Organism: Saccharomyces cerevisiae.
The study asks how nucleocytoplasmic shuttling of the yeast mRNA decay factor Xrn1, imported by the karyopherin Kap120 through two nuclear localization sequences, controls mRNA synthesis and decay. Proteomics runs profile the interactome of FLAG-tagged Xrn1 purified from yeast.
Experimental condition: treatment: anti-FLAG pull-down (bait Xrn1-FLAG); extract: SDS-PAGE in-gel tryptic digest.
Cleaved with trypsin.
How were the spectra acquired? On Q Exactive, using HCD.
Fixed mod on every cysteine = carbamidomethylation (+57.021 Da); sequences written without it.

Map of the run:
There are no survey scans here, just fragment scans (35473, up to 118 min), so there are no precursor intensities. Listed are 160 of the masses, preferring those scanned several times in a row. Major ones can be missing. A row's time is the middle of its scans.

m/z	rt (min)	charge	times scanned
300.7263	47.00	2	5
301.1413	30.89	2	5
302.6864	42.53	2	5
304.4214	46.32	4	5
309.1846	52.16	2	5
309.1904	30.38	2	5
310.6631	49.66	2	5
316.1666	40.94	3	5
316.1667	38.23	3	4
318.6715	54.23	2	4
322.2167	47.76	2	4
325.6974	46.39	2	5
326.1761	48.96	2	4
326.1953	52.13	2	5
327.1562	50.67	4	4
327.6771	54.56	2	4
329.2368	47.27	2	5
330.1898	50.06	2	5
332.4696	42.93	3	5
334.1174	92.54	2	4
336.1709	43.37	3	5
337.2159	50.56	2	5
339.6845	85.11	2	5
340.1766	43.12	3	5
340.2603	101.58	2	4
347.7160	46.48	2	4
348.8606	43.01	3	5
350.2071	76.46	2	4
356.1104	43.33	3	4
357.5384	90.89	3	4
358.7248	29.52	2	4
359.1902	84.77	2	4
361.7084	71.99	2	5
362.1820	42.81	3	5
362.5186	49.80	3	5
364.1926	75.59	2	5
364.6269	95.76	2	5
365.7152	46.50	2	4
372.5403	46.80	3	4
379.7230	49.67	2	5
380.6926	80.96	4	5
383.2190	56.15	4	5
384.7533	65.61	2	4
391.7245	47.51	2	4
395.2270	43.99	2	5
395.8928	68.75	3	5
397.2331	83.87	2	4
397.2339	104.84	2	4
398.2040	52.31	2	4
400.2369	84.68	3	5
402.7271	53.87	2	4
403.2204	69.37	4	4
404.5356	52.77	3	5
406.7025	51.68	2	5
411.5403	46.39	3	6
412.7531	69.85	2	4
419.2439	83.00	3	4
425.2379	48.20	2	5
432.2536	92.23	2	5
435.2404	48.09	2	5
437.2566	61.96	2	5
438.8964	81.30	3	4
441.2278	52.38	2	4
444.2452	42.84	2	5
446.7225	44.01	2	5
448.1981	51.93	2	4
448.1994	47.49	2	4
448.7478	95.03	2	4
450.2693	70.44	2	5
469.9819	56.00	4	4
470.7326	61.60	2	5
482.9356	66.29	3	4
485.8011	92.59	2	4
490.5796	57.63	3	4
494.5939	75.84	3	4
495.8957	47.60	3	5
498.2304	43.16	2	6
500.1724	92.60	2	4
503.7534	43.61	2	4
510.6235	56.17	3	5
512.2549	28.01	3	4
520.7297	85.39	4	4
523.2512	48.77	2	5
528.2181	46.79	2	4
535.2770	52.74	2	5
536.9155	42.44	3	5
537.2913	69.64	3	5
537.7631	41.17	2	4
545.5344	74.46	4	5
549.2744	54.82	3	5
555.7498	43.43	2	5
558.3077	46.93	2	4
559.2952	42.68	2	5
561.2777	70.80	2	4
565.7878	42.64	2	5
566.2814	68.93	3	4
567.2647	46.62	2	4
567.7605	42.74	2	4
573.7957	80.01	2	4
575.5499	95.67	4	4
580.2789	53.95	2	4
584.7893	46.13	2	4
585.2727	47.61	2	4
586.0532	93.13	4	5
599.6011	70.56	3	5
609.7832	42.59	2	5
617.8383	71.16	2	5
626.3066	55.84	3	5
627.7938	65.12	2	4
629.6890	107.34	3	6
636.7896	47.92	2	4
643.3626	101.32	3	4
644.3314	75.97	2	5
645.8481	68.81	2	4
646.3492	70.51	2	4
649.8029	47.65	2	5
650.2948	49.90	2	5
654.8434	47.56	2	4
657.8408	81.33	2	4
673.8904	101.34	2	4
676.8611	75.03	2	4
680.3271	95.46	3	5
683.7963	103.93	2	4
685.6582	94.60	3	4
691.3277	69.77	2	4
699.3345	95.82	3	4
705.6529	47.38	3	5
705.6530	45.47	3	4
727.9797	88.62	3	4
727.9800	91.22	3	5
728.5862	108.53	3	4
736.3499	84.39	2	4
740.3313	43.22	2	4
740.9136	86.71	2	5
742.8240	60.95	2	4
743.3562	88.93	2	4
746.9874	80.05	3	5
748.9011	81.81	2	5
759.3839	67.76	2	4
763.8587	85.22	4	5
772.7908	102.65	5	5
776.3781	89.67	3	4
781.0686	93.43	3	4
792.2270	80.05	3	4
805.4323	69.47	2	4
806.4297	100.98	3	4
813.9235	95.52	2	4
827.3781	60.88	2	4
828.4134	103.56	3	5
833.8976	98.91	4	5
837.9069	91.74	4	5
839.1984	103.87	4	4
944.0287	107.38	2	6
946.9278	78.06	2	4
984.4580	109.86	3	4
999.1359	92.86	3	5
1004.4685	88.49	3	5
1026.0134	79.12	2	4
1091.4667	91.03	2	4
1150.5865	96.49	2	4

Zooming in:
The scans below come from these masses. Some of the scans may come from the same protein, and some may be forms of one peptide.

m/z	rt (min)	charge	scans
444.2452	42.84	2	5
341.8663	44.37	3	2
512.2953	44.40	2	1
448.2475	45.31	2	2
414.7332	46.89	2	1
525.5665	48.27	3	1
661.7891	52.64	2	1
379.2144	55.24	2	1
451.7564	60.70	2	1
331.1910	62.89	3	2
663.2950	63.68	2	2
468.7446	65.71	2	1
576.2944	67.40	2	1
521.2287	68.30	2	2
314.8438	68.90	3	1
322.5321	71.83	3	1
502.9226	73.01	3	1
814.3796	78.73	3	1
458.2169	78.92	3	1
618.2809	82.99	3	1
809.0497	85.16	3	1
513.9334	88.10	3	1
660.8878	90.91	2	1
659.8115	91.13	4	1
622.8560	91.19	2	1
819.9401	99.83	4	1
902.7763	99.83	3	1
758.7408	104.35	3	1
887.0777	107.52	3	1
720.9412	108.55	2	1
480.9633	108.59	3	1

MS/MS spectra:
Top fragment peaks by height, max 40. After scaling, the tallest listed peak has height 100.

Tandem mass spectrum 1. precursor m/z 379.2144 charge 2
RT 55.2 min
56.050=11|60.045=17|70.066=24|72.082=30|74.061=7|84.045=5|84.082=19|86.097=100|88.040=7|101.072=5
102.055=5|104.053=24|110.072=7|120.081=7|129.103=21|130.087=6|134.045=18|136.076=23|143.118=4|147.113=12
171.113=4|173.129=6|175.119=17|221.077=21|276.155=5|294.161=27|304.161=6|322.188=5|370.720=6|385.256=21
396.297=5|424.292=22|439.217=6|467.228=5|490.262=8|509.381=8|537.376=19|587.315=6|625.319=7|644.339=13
Ranked matches: {"IGPSVER": 0.98}
From: Altered inheritance of mitochondria protein 9, mitochondrial (AIM9, P40053)
Fragment annotation: 86.097 = imm. L/I, 72.082 = imm. V, 294.161 = y5++, 70.066 = imm. P, 60.045 = imm. S, 175.119 = y1, 644.339 = y6, 490.262 = y4, 587.315 = y5, 304.161 = y2, 84.045 = imm. E-H2O, 102.055 = imm. E, 171.113 = b2, 143.118 = a2

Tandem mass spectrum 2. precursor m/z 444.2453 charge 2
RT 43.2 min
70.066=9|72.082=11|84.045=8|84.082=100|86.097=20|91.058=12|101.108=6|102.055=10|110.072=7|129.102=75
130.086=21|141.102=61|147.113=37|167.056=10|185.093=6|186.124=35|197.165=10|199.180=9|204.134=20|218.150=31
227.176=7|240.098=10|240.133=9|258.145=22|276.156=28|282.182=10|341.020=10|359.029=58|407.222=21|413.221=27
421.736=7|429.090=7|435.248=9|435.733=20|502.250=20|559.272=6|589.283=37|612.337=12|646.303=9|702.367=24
Ranked matches: {"KGLTPDEK": 0.95}
From: Protein translocation protein SEC63 (SEC63, P14906)
Fragment annotation: 84.082 = imm. K-NH3, 129.102 = y1-H2O, 589.283 = y5, 147.113 = y1, 186.124 = b2, 276.156 = y2, 702.367 = y6, 258.145 = y2-H2O, 130.086 = y1-NH3, 86.097 = imm. L/I, 435.733 = prec-NH3++, 612.337 = b6, 282.182 = b3-NH3, 102.055 = imm. E, 70.066 = imm. P, 84.045 = imm. E-H2O, 101.108 = a1

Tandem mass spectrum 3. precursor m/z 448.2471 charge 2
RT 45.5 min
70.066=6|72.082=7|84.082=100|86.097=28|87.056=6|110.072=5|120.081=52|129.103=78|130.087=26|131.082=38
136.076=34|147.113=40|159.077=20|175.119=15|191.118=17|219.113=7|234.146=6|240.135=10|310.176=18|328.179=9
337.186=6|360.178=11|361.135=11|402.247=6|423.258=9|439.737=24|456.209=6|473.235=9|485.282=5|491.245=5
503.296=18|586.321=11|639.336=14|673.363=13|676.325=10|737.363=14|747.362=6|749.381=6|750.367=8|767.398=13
Ranked matches: {"KQTDIYK": 0.99}
From: Enhancer of mRNA-decapping protein 3 (EDC3, P39998)
Fragment annotation: 84.082 = imm. K-NH3, 129.103 = y1-H2O, 147.113 = y1, 136.076 = imm. Y, 86.097 = imm. L/I, 130.087 = y1-NH3, 439.737 = prec-NH3++, 310.176 = y2, 639.336 = y5, 767.398 = y6, 586.321 = b5, 240.135 = b2-NH3, 423.258 = y3, 473.235 = b4, 750.367 = y6-NH3, 456.209 = b4-NH3, 749.381 = b6

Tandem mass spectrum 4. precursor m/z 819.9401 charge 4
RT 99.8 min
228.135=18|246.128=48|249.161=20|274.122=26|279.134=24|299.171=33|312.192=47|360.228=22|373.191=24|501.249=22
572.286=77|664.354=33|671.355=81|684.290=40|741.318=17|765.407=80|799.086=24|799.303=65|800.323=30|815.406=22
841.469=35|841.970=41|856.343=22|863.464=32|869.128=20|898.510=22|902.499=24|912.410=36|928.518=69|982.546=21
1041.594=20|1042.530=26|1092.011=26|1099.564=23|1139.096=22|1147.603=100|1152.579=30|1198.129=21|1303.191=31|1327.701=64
Ranked matches: {"CIVQAVPLTPNCQILQLPNVDKEHFITK isolated at M+1": 0.90}
From: Protein translocation protein SEC63 (SEC63, P14906)
Fragment annotation: 1147.603 = y19++, 671.355 = b6, 765.407 = y19+++, 572.286 = b5, 1327.701 = y11, 246.128 = a2, 312.192 = int. PLT, 841.970 = y14++ iso1, 841.469 = y14++, 299.171 = int. VQA, 664.354 = y11++, 1303.191 = y22++, 274.122 = b2, 373.191 = b3, 799.086 = y20+++, 1139.096 = y19-NH3++, 501.249 = b4, 982.546 = b9, 1198.129 = y20++, 869.128 = y22+++, 228.135 = int. VQ

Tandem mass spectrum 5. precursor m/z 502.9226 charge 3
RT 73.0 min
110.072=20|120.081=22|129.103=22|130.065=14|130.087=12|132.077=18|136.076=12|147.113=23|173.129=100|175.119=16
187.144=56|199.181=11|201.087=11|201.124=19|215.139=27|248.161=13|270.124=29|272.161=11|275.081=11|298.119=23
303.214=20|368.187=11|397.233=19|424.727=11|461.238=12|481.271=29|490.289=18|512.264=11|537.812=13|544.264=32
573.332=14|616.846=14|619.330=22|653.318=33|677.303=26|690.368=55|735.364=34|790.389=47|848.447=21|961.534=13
Ranked matches: {"NCSAILLSETDKR": 0.99}
From: DNA-directed RNA polymerase III subunit RPC1 (RPO31, P04051)
Fragment annotation: 735.364 = y6, 481.271 = y8++, 848.447 = y7, 303.214 = y2, 175.119 = y1, 573.332 = y10++, 616.846 = y11++, 537.812 = y9++, 961.534 = y8, 275.081 = b2, 272.161 = int. SAI, 368.187 = y6++, 424.727 = y7++

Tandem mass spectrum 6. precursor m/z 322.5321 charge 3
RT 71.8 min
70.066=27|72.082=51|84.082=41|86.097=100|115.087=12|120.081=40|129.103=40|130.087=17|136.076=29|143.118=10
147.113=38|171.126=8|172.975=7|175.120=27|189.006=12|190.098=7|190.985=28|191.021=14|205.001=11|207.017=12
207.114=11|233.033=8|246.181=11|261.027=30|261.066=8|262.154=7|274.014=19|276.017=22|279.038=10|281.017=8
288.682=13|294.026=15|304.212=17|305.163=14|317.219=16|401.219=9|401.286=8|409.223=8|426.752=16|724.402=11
Ranked matches: {"IKPFYAVK": 0.99}
From: Ornithine decarboxylase (SPE1, P08432)
Fragment annotation: 86.097 = imm. L/I, 72.082 = imm. V, 84.082 = imm. K-NH3, 120.081 = imm. F, 129.103 = y1-H2O, 147.113 = y1, 136.076 = imm. Y, 70.066 = imm. P, 130.087 = y1-NH3, 317.219 = y3, 426.752 = y7++, 246.181 = y2, 724.402 = y6

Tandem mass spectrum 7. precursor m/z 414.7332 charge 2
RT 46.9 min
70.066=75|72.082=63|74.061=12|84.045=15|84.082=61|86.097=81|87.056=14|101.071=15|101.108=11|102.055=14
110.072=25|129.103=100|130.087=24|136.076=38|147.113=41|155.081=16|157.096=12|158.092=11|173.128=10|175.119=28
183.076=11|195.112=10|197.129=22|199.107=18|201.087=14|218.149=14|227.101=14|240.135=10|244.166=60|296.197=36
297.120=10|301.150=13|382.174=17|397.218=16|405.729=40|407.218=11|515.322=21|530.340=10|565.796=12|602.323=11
Ranked matches: {"QANPSLAK": 0.90}
From: Glycogen phosphorylase (GPH1, P06738)
Fragment annotation: 129.103 = y1-H2O, 86.097 = imm. L/I, 70.066 = imm. P, 84.082 = imm. K-NH3, 147.113 = y1, 405.729 = prec-H2O++, 130.087 = y1-NH3, 515.322 = y5, 101.071 = a1, 84.045 = imm. Q-NH3, 87.056 = imm. N, 218.149 = y2, 183.076 = b2-NH3, 101.108 = imm. K, 297.120 = b3-NH3

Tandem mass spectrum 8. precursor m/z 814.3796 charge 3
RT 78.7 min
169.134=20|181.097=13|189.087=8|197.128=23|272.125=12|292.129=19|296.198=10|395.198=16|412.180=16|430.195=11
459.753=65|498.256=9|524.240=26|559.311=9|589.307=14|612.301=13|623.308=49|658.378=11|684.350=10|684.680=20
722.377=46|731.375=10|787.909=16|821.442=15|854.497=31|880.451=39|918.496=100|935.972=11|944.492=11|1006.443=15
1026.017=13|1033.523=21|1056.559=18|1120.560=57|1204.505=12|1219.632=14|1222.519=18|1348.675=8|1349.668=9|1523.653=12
Ranked matches: {"STTSASLENDSEVSDPVVVETM[Oxidation]K": 0.99}
From: Cell division control protein 73 (CDC73, Q06697)
Fragment annotation: 918.496 = y8, 459.753 = y8++, 1120.560 = y10, 623.308 = y5, 722.377 = y6, 854.497 = y8-CH4SO, 524.240 = y4, 197.128 = int. PV, 1033.523 = y9, 169.134 = int. PV-CO, 1222.519 = b12, 1056.559 = y10-CH4SO, 395.198 = y3, 1006.443 = b10, 821.442 = y7, 1219.632 = y11, 1204.505 = b12-H2O, 272.125 = b3-H2O, 1523.653 = b15, 430.195 = b5-H2O, 658.378 = y6-CH4SO, 296.198 = int. PVV, 559.311 = y5-CH4SO, 1349.668 = y12 iso1, 189.087 = b2, 1348.675 = y12

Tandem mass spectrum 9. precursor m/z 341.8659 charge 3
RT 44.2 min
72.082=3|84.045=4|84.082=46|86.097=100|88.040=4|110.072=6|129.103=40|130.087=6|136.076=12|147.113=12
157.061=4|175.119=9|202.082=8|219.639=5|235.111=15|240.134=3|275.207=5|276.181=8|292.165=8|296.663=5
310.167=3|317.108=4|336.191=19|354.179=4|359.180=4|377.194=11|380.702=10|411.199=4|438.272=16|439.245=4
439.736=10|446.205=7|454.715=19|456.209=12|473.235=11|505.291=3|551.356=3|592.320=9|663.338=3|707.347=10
Relative to scan 3, this peptide measures about 128.10 Da heavier. The peaks in common include that scan's b4 and y1. Shifted by that mass: that scan's y2 to 438.272 (y3 here), y3 to 551.356 (y4 here).
Ranked matches: {"KQTDIYKK": 0.99}
From: Enhancer of mRNA-decapping protein 3 (EDC3, P39998)
Fragment annotation: 86.097 = imm. L/I, 84.082 = imm. K-NH3, 129.103 = y1-H2O, 336.191 = prec-NH3+++, 438.272 = y3, 456.209 = b4-NH3, 147.113 = y1, 136.076 = imm. Y, 473.235 = b4, 439.736 = y7-NH3++, 292.165 = int. YK, 276.181 = y4++, 130.087 = y1-NH3, 275.207 = y2, 219.639 = y3++, 84.045 = imm. Q-NH3, 88.040 = imm. D, 439.245 = b7++, 240.134 = b2-NH3, 551.356 = y4

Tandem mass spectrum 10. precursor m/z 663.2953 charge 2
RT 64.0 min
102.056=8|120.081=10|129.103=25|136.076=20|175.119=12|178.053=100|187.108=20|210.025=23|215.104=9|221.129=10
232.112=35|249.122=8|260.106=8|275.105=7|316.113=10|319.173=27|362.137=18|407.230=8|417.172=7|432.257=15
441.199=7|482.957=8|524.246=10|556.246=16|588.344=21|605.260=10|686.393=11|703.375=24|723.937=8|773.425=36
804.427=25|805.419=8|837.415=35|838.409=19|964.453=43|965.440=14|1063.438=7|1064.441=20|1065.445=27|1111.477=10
Ranked matches: {"DVM[Oxidation]CTDGVIGSR": 0.99}
From: DNA-directed RNA polymerase III subunit RPC1 (RPO31, P04051)
Fragment annotation: 964.453 = y9, 319.173 = y3, 1065.445 = b10 iso1, 804.427 = y8, 703.375 = y7, 588.344 = y6, 1064.441 = b10, 187.108 = a2, 362.137 = b3, 556.246 = y10++, 432.257 = y4, 175.119 = y1, 1111.477 = y10, 524.246 = y10-CH4SO++, 215.104 = b2

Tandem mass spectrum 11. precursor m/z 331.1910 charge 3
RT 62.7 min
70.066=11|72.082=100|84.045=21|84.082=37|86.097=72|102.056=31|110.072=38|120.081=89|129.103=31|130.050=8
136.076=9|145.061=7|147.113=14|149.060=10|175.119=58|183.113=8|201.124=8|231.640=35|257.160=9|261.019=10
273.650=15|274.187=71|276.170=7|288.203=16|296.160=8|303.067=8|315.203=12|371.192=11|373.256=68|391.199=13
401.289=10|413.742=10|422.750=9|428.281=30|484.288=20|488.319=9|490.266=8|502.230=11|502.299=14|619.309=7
Ranked matches: {"FKDVEVVR": 0.99}
From: Cell division control protein 73 (CDC73, Q06697)
Fragment annotation: 72.082 = imm. V, 120.081 = imm. F, 274.187 = y2, 373.256 = y3, 175.119 = y1, 84.082 = imm. K-NH3, 102.056 = imm. E, 84.045 = imm. E-H2O, 484.288 = y4-H2O, 502.299 = y4, 391.199 = b3, 413.742 = y7-H2O++, 257.160 = y2-NH3, 422.750 = y7++, 490.266 = b4, 619.309 = b5, 276.170 = b2

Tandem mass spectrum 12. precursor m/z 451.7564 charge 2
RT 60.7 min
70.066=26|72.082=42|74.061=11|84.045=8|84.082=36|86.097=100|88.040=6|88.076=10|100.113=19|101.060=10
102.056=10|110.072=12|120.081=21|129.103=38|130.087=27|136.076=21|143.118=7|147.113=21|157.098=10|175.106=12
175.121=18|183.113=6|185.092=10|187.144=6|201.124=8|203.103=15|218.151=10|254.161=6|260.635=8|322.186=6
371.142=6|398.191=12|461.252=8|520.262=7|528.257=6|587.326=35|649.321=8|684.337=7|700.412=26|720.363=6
Ranked matches: {"TTIGLNQR": 0.90}
From: Lysophospholipase NTE1 (NTE1, Q04958)
Fragment annotation: 86.097 = imm. L/I, 587.326 = y5, 700.412 = y6, 175.121 = y1, 203.103 = b2, 175.106 = a2, 74.061 = a1, 185.092 = b2-H2O, 84.045 = imm. Q-NH3

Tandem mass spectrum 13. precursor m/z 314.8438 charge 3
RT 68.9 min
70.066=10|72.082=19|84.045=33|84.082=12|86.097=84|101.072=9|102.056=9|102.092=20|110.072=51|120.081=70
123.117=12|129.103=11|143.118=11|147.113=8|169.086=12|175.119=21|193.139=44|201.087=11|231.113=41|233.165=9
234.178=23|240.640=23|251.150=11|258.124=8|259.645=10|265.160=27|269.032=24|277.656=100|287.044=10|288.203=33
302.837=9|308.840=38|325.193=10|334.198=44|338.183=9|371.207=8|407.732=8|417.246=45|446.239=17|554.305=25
Ranked matches: {"QFLHELR": 0.99}
From: DNA-directed RNA polymerase III subunit RPC1 (RPO31, P04051)
Fragment annotation: 277.656 = y4++, 86.097 = imm. L/I, 120.081 = imm. F, 110.072 = imm. H, 417.246 = y3, 334.198 = y5++, 308.840 = prec-H2O+++, 288.203 = y2, 84.045 = imm. E-H2O, 554.305 = y4, 175.119 = y1, 251.150 = int. LH, 325.193 = y5-H2O++, 102.056 = imm. E, 101.072 = a1, 258.124 = b2-H2O, 371.207 = b3-H2O, 407.732 = y6++

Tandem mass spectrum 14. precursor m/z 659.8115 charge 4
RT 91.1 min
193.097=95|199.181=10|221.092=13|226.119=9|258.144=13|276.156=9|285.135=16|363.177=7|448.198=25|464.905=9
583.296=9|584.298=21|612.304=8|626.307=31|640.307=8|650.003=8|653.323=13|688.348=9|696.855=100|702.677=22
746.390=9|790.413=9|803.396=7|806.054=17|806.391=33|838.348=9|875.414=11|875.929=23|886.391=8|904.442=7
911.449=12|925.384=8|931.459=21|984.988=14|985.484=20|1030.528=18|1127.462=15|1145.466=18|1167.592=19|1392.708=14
Ranked matches: {"GYYFHFAGDSVPQHVQQWNVEK": 0.99}
From: Cell division control protein 73 (CDC73, Q06697)
Fragment annotation: 696.855 = y11++, 193.097 = a2, 806.391 = y20+++ iso1, 448.198 = int. YFH, 875.929 = y15++, 702.677 = y18+++, 931.459 = y7, 584.298 = y9++, 985.484 = y17++ iso1, 1167.592 = y9, 1030.528 = y8, 1145.466 = b10, 806.054 = y20+++, 285.135 = int. FH, 1127.462 = b10-H2O, 984.988 = y17++, 1392.708 = y11, 258.144 = y2-H2O, 221.092 = b2, 911.449 = y16++, 276.156 = y2, 464.905 = y11+++, 688.348 = y11-NH3++, 226.119 = int. PQ, 746.390 = y12++, 886.391 = b7, 803.396 = y6, 363.177 = int. PQH

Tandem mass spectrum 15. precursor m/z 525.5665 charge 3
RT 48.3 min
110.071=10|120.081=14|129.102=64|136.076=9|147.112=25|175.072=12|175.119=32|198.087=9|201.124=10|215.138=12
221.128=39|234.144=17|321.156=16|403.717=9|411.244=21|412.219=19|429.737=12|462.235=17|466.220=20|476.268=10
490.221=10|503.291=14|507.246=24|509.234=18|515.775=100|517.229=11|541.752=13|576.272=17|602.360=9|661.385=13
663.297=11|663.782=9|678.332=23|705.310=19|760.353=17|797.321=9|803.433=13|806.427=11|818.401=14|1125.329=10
Ranked matches: {"TFDEHNAPNSNSNK": 0.90}
From: Protein phosphatase PP2A regulatory subunit B (CDC55, Q00362)
Fragment annotation: 129.102 = y1-H2O, 221.128 = a2, 147.112 = y1, 760.353 = y7, 462.235 = y4, 120.081 = imm. F, 541.752 = y10++, 663.297 = y6, 110.071 = imm. H, 797.321 = b7-H2O, 663.782 = y12++

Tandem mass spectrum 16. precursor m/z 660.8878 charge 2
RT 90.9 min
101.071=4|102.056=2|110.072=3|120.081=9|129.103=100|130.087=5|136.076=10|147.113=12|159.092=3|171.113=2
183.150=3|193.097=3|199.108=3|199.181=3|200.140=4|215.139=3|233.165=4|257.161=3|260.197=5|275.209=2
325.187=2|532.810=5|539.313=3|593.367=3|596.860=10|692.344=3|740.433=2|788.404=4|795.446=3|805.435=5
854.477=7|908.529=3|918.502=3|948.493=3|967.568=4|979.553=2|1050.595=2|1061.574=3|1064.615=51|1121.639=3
Ranked matches: {"GAKPINFGYLIK": 0.99}
From: Cell division control protein 73 (CDC73, Q06697)
Fragment annotation: 129.103 = y1-H2O, 1064.615 = y9, 147.113 = y1, 136.076 = imm. Y, 596.860 = y10++, 120.081 = imm. F, 854.477 = y7, 532.810 = y9++, 130.087 = y1-NH3, 260.197 = y2, 967.568 = y8, 200.140 = int. AK, 101.071 = a2, 692.344 = int. PINFGY, 593.367 = y5, 948.493 = b9, 1061.574 = b10, 257.161 = b3, 740.433 = y6, 325.187 = int. PIN

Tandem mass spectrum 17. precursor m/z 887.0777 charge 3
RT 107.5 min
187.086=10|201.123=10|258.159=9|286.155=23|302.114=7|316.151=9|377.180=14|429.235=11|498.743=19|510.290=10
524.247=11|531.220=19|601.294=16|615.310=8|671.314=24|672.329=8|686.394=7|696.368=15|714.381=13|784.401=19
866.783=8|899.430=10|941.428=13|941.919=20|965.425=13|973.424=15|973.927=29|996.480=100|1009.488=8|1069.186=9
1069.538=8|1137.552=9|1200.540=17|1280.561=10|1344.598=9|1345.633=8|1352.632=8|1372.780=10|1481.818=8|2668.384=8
Ranked matches: {"VWSLDIPNGFDAGSGM[Oxidation]PDIFFSDR": 0.99}
From: Enhancer of mRNA-decapping protein 3 (EDC3, P39998)
Fragment annotation: 996.480 = y8, 973.927 = y18++ iso1, 671.314 = y5, 286.155 = b2, 498.743 = y8++, 784.401 = y6, 531.220 = int. PNGFD, 1200.540 = y10, 601.294 = b5, 973.424 = y18++, 696.368 = b6-H2O, 377.180 = y3, 714.381 = b6, 941.428 = y18-CH4SO++, 429.235 = int. SLDI, 524.247 = y4, 1280.561 = y23++, 899.430 = y7, 201.123 = int. SL, 1344.598 = y12, 316.151 = int. SLD, 258.159 = a2, 302.114 = int. GM[Oxidation]P

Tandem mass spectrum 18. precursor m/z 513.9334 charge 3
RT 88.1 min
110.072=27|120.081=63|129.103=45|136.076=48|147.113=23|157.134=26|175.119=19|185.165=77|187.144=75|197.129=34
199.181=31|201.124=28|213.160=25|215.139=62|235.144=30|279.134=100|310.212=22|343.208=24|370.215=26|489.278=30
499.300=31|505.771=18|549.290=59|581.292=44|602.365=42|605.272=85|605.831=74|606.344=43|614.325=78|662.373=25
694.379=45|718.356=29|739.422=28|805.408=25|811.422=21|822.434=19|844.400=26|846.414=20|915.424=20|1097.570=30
Ranked matches: {"M[Oxidation]RDSVLQLASFEK": 0.90}
From: DNA-directed RNA polymerase III subunit RPC1 (RPO31, P04051)
Fragment annotation: 605.272 = b5, 120.081 = imm. F, 694.379 = y6, 129.103 = y1-H2O, 581.292 = y5, 718.356 = b6, 805.408 = y7-NH3, 147.113 = y1, 846.414 = b7, 822.434 = y7

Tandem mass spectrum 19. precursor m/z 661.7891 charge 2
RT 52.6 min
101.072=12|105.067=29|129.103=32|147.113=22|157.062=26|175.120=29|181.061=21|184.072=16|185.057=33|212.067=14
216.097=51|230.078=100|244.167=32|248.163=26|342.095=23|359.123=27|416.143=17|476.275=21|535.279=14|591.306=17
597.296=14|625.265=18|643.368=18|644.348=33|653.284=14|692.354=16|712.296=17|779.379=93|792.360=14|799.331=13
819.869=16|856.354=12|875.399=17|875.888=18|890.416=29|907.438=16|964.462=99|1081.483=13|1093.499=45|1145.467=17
Ranked matches: {"N[Deamidated]NEGQSTDDITK": 0.55, "NN[Deamidated]EGQSTDDITK": 0.45}
From: Cell division control protein 73 (CDC73, Q06697)
Fragment annotation for the first candidate: 230.078 = b2, 964.462 = y9, 779.379 = y7, 216.097 = int. QS, 1093.499 = y10, 129.103 = y1-H2O, 890.416 = y8-NH3, 359.123 = b3, 248.163 = y2, 342.095 = b3-NH3, 147.113 = y1, 476.275 = y4, 591.306 = y5, 416.143 = b4, 692.354 = y6, 907.438 = y8, 212.067 = b2-H2O, 653.284 = prec-NH3++, 101.072 = imm. Q

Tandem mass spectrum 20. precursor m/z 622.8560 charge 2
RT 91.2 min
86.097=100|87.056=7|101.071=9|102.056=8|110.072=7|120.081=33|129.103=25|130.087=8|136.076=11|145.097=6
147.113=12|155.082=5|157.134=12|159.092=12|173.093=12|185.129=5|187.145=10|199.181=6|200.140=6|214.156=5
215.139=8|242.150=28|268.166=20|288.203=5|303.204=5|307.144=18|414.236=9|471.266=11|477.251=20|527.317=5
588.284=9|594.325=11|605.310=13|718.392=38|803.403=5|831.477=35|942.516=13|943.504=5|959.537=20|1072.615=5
Ranked matches: {"ATIQILQGICK": 0.99}
From: DNA-directed RNA polymerase III subunit RPC1 (RPO31, P04051)
Fragment annotation: 86.097 = imm. L/I, 718.392 = y6, 831.477 = y7, 242.150 = int. IQ, 129.103 = y1-H2O, 477.251 = y4, 268.166 = b3-H2O, 959.537 = y8, 307.144 = y2, 605.310 = y5, 942.516 = y8-NH3, 147.113 = y1, 173.093 = b2, 187.145 = int. TI-CO, 414.236 = b4, 588.284 = y5-NH3, 101.071 = imm. Q, 130.087 = y1-NH3, 215.139 = int. TI, 145.097 = a2, 1072.615 = y9, 155.082 = b2-H2O, 527.317 = b5, 214.156 = int. IQ-CO

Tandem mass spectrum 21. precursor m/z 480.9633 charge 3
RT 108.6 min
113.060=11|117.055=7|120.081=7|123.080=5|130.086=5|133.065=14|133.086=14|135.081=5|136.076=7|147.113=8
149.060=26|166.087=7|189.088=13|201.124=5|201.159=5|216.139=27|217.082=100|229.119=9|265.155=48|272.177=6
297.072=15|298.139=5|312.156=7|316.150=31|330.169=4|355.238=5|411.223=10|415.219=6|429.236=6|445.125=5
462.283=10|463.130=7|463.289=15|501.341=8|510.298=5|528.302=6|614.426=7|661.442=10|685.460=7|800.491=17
Ranked matches: {"IDTVVLDALQLLK": 0.99}
From: Adenylyl cyclase-associated protein (SRV2, P17555)
Fragment annotation: 316.150 = int. DTV, 800.491 = y7, 411.223 = b4-H2O, 229.119 = b2, 147.113 = y1, 501.341 = y4, 685.460 = y6, 614.426 = y5, 312.156 = b3-H2O, 528.302 = b5, 415.219 = int. DTVV, 429.236 = b4, 201.124 = a2, 130.086 = y1-NH3, 298.139 = int. DTV-H2O, 510.298 = b5-H2O, 330.169 = b3

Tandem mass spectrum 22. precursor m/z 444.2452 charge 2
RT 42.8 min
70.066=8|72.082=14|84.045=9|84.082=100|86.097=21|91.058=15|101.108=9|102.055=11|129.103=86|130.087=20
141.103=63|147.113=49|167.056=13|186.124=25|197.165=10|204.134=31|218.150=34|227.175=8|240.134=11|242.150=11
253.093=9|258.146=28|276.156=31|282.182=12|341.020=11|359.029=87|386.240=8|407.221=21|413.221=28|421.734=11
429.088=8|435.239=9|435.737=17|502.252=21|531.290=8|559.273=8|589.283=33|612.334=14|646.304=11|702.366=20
The same precursor as scan 2 and at about the same time. The peaks in common include scan 2's b2, b6, y1, y2, y5 and y6.
Ranked matches: {"KGLTPDEK": 0.95}
From: Protein translocation protein SEC63 (SEC63, P14906)
Fragment annotation: 84.082 = imm. K-NH3, 129.103 = y1-H2O, 147.113 = y1, 589.283 = y5, 276.156 = y2, 258.146 = y2-H2O, 186.124 = b2, 86.097 = imm. L/I, 130.087 = y1-NH3, 702.366 = y6, 435.737 = prec-NH3++, 612.334 = b6, 282.182 = b3-NH3, 102.055 = imm. E, 84.045 = imm. E-H2O, 101.108 = a1, 435.239 = prec-H2O++, 70.066 = imm. P

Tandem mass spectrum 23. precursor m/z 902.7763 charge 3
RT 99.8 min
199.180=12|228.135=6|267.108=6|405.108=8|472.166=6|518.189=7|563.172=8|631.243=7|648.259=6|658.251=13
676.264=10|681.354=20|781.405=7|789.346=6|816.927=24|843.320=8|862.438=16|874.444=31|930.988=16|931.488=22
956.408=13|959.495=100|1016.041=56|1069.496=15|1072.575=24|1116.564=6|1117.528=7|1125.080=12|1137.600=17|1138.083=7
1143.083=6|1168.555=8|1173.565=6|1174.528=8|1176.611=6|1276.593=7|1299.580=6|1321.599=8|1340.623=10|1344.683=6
Ranked matches: {"SADCELLGIDATVPSGRPETYIWR": 0.90}
From: DNA-directed RNA polymerase III subunit RPC1 (RPO31, P04051)
Fragment annotation: 959.495 = y17++, 1016.041 = y18++, 874.444 = y15++, 1072.575 = y19++, 816.927 = y14++, 931.488 = y16++ iso1, 681.354 = y11++, 930.988 = y16++, 658.251 = b6-H2O, 676.264 = b6, 563.172 = b5, 405.108 = int. DCE, 781.405 = y13++, 518.189 = int. DCEL, 1344.683 = y11-NH3, 789.346 = b7, 1173.565 = b22++

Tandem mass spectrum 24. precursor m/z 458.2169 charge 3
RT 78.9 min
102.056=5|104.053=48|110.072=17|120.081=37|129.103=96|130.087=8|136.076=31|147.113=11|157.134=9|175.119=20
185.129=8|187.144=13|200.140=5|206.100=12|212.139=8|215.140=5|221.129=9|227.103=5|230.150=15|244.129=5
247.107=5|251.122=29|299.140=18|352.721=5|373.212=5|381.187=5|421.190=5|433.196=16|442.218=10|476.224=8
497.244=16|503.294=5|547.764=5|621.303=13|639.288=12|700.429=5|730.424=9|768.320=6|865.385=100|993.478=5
Ranked matches: {"MFTKPEYWDR": 0.99}
From: Cell division control protein 73 (CDC73, Q06697)
Fragment annotation: 865.385 = y6, 104.053 = imm. M, 120.081 = imm. F, 136.076 = imm. Y, 251.122 = a2, 175.119 = y1, 433.196 = y6++, 497.244 = y7++, 230.150 = int. TK, 621.303 = y9++, 639.288 = y4, 476.224 = y3, 212.139 = int. TK-H2O, 993.478 = y7, 547.764 = y8++, 227.103 = int. PE, 102.056 = imm. E

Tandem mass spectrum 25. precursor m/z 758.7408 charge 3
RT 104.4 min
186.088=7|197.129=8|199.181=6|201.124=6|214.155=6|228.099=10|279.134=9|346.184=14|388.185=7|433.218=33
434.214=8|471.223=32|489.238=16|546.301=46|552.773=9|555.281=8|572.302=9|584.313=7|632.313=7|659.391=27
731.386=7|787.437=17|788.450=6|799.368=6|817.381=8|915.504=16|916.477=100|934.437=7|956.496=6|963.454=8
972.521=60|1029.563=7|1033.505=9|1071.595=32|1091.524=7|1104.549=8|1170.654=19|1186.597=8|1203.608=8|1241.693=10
Ranked matches: {"GSTLNVSQM[Oxidation]VAVVGQQIISGNR": 0.90}
From: DNA-directed RNA polymerase III subunit RPC1 (RPO31, P04051)
Fragment annotation: 972.521 = y9, 546.301 = y5, 433.218 = y4, 1071.595 = y10, 659.391 = y6, 1170.654 = y11, 787.437 = y7, 915.504 = y8, 346.184 = y3, 228.099 = b3-H2O, 1241.693 = y12, 1033.505 = b10, 572.302 = b6, 1186.597 = b12-NH3, 1203.608 = b12, 555.281 = b6-NH3, 1104.549 = b11, 934.437 = b9, 186.088 = int. GQ, 201.124 = int. IS

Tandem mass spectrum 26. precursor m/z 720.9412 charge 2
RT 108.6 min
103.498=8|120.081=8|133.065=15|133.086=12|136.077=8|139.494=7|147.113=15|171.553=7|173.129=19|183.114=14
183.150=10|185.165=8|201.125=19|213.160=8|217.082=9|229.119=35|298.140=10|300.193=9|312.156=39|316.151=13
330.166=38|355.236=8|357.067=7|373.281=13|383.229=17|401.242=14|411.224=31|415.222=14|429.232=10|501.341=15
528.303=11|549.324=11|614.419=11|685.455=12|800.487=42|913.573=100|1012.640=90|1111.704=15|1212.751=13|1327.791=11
Same neutral mass as scan 21, in a different charge state and at about the same time. Shared peaks include scan 21's b3, b4, b5, y1, y4, y5, y6 and y7.
Ranked matches: {"IDTVVLDALQLLK": 0.99}
From: Adenylyl cyclase-associated protein (SRV2, P17555)
Fragment annotation: 913.573 = y8, 1012.640 = y9, 800.487 = y7, 312.156 = b3-H2O, 330.166 = b3, 229.119 = b2, 411.224 = b4-H2O, 201.125 = a2, 1111.704 = y10, 501.341 = y4, 147.113 = y1, 401.242 = a4, 415.222 = int. DTVV, 373.281 = y3, 1212.751 = y11, 316.151 = int. DTV, 685.455 = y6, 614.419 = y5, 528.303 = b5, 1327.791 = y12, 429.232 = b4, 298.140 = int. DTV-H2O, 300.193 = int. TVV, 217.082 = int. DT, 185.165 = int. VL-CO, 213.160 = int. VL, 355.236 = int. LQL

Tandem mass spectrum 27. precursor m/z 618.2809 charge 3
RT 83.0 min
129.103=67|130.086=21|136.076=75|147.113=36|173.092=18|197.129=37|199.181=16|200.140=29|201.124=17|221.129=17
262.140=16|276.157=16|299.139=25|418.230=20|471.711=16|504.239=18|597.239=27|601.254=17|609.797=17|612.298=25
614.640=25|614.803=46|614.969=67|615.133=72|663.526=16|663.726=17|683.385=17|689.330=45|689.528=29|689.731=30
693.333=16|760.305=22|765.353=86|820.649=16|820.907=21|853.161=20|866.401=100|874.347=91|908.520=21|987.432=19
Ranked matches: {"SWDHAYNITFNNQDK": 0.99}
From: DNA-directed RNA polymerase III subunit RPC1 (RPO31, P04051)
Fragment annotation: 866.401 = y7, 874.347 = b7, 765.353 = y6, 136.076 = imm. Y, 129.103 = y1-H2O, 147.113 = y1, 597.239 = b5, 760.305 = b6, 130.086 = y1-NH3, 987.432 = b8, 504.239 = y4, 601.254 = y5-NH3, 262.140 = y2

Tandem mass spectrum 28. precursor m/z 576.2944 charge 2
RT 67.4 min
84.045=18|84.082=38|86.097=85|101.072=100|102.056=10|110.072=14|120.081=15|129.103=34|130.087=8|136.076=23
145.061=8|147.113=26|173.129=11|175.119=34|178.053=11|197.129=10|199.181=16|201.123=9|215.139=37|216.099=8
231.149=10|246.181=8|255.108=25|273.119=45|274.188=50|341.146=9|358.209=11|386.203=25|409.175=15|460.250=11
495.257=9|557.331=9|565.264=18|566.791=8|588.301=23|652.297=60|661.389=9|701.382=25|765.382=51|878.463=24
Ranked matches: {"GSQILSGVM[Oxidation]DK isolated at M+1": 0.99}
From: DNA-directed RNA polymerase III subunit RPC1 (RPO31, P04051)
Fragment annotation: 101.072 = imm. Q, 86.097 = imm. L/I, 652.297 = y6, 765.382 = y7, 273.119 = b3, 84.082 = imm. K-NH3, 129.103 = y1-H2O, 147.113 = y1, 701.382 = y7-CH4SO, 386.203 = b4, 255.108 = b3-H2O, 878.463 = y8, 588.301 = y6-CH4SO, 84.045 = imm. Q-NH3, 565.264 = y5, 409.175 = y3, 358.209 = a4, 173.129 = int. LS-CO, 495.257 = y9-NH3++, 201.123 = int. LS, 145.061 = b2, 130.087 = y1-NH3, 216.099 = int. SQ, 566.791 = prec-H2O++

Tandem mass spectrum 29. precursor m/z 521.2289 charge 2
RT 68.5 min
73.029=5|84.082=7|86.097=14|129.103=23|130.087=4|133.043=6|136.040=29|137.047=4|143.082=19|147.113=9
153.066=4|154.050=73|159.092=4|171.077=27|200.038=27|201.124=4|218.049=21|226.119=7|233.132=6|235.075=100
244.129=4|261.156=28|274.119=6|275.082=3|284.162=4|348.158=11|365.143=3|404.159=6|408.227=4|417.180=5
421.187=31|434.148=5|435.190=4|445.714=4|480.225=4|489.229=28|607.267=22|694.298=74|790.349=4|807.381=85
Ranked matches: {"SM[Oxidation]ISWCNK": 0.99}
From: Enhancer of mRNA-decapping protein 3 (EDC3, P39998)
Fragment annotation: 235.075 = b2, 807.381 = y6, 694.298 = y5, 421.187 = y3, 261.156 = y2, 489.229 = prec-CH4SO++, 171.077 = b2-CH4SO, 129.103 = y1-H2O, 607.267 = y4, 86.097 = imm. L/I, 348.158 = b3, 147.113 = y1, 84.082 = imm. K-NH3, 404.159 = y3-NH3, 274.119 = int. SW, 133.043 = imm. C(cam), 434.148 = int. SWC, 417.180 = b4-H2O, 435.190 = b4, 284.162 = b3-CH4SO, 790.349 = y6-NH3, 159.092 = imm. W, 244.129 = y2-NH3, 130.087 = y1-NH3, 201.124 = int. IS, 275.082 = int. CN

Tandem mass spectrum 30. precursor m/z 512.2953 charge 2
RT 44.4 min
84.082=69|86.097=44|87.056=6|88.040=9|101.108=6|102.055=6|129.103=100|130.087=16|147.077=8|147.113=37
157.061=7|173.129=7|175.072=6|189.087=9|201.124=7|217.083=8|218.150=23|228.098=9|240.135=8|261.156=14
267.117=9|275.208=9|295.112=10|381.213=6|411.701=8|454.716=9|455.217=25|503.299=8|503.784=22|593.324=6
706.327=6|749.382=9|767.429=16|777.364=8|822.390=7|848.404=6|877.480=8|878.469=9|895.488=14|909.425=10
Against scan 3, the neutral mass is about 128.10 Da heavier. Shared peaks include that scan's b6 and y1. Moved by the same mass: that scan's y5 to 767.429 (y6 here), y6 to 895.488 (y7 here).
Ranked matches: {"KQTDIYKK": 0.99}
From: Enhancer of mRNA-decapping protein 3 (EDC3, P39998)
Fragment annotation: 129.103 = y1-H2O, 84.082 = imm. K-NH3, 86.097 = imm. L/I, 147.113 = y1, 503.784 = prec-NH3++, 130.087 = y1-NH3, 767.429 = y6, 895.488 = y7, 88.040 = imm. D, 749.382 = b6, 878.469 = y7-NH3, 275.208 = y2, 240.135 = b2-NH3, 877.480 = b7, 101.108 = a1

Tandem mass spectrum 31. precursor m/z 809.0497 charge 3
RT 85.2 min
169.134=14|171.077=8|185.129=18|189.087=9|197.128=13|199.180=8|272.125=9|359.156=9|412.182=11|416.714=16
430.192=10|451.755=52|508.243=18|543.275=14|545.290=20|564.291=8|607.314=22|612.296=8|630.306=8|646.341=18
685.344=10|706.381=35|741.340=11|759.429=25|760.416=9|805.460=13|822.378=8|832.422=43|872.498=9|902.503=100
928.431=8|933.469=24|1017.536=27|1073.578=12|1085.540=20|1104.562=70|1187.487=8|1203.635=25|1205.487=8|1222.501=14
Compared with scan 8, the neutral mass is about 15.99 Da lighter. The peaks in common include that scan's b2 and b12. Moved by the same mass: scan 8's y4 to 508.243, y5 to 607.314, y6 to 706.381, y7 to 805.460, y8 to 902.503.
Ranked matches: {"STTSASLENDSEVSDPVVVETMK": 0.90}
From: Cell division control protein 73 (CDC73, Q06697)
Fragment annotation: 902.503 = y8, 1104.562 = y10, 451.755 = y8++, 706.381 = y6, 1017.536 = y9, 1203.635 = y11, 607.314 = y5, 508.243 = y4, 1222.501 = b12, 169.134 = int. PV-CO, 197.128 = int. PV, 805.460 = y7, 430.192 = b5-H2O, 189.087 = b2, 359.156 = b4-H2O, 272.125 = b3-H2O, 630.306 = b7-H2O, 171.077 = b2-H2O, 1205.487 = b12-NH3

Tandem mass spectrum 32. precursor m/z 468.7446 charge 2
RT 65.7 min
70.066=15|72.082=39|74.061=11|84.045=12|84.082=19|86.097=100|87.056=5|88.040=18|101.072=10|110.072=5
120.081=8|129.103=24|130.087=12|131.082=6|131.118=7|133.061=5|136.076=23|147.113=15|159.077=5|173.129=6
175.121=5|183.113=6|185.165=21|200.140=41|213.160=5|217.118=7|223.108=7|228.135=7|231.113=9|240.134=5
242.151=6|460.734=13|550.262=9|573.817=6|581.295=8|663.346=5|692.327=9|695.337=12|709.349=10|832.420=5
Ranked matches: {"NIQASFEK": 0.90}
From: Bromodomain-containing factor 1 (BDF1, P35817)
Fragment annotation: 86.097 = imm. L/I, 200.140 = a2, 129.103 = y1-H2O, 84.082 = imm. K-NH3, 147.113 = y1, 130.087 = y1-NH3, 84.045 = imm. E-H2O, 709.349 = y6, 101.072 = imm. Q, 692.327 = y6-NH3, 120.081 = imm. F, 581.295 = y5, 228.135 = b2, 87.056 = a1

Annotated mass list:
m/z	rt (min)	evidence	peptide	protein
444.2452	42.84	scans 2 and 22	KGLTPDEK	SEC63
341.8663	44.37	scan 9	KQTDIYKK	EDC3
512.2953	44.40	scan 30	KQTDIYKK	EDC3
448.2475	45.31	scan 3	KQTDIYK	EDC3
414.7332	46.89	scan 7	QANPSLAK	GPH1
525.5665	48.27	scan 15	TFDEHNAPNSNSNK	CDC55
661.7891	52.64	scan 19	N[Deamidated]NEGQSTDDITK (site uncertain)	CDC73
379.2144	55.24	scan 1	IGPSVER	AIM9
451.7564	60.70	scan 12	TTIGLNQR	NTE1
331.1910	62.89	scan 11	FKDVEVVR	CDC73
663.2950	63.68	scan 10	DVM[Oxidation]CTDGVIGSR	RPO31
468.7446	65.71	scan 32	NIQASFEK	BDF1
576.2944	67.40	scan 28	GSQILSGVM[Oxidation]DK isolated at M+1	RPO31
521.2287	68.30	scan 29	SM[Oxidation]ISWCNK	EDC3
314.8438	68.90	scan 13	QFLHELR	RPO31
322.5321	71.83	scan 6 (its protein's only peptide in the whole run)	IKPFYAVK	SPE1 (rests on one peptide)
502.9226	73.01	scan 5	NCSAILLSETDKR	RPO31
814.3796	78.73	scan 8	STTSASLENDSEVSDPVVVETM[Oxidation]K	CDC73
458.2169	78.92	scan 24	MFTKPEYWDR	CDC73
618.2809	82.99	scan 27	SWDHAYNITFNNQDK	RPO31
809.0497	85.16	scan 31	STTSASLENDSEVSDPVVVETMK	CDC73
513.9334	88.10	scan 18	M[Oxidation]RDSVLQLASFEK	RPO31
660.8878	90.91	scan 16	GAKPINFGYLIK	CDC73
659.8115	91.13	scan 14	GYYFHFAGDSVPQHVQQWNVEK	CDC73
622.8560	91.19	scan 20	ATIQILQGICK	RPO31
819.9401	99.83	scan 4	CIVQAVPLTPNCQILQLPNVDKEHFITK isolated at M+1	SEC63
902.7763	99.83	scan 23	SADCELLGIDATVPSGRPETYIWR	RPO31
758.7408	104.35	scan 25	GSTLNVSQM[Oxidation]VAVVGQQIISGNR	RPO31
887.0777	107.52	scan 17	VWSLDIPNGFDAGSGM[Oxidation]PDIFFSDR	EDC3
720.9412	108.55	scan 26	IDTVVLDALQLLK	SRV2
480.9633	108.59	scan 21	IDTVVLDALQLLK	SRV2

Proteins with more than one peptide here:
- Scans 2, 4 and 22: 2 peptides of Protein translocation protein SEC63 (SEC63, P14906). These scans cover residues 159-166 and 358-385 of its 663 residues.
- Scans 3, 9, 17, 29 and 30: 4 peptides of Enhancer of mRNA-decapping protein 3 (EDC3, P39998). These scans cover residues 388-395, 448-455 and 462-485 of its 551 residues.
- Scans 5, 10, 13, 18, 20, 23, 25, 27 and 28: 9 peptides of DNA-directed RNA polymerase III subunit RPC1 (RPO31, P04051). These scans cover residues 98-128, 236-259, 656-666, 801-822, 938-952, 1302-1313 and 1379-1391 of its 1460 residues.
- Scans 8, 11, 14, 16, 19, 24 and 31: 6 peptides of Cell division control protein 73 (CDC73, Q06697). These scans cover residues 22-33, 147-169, 183-194, 301-310, 340-361 and 370-377 of its 393 residues.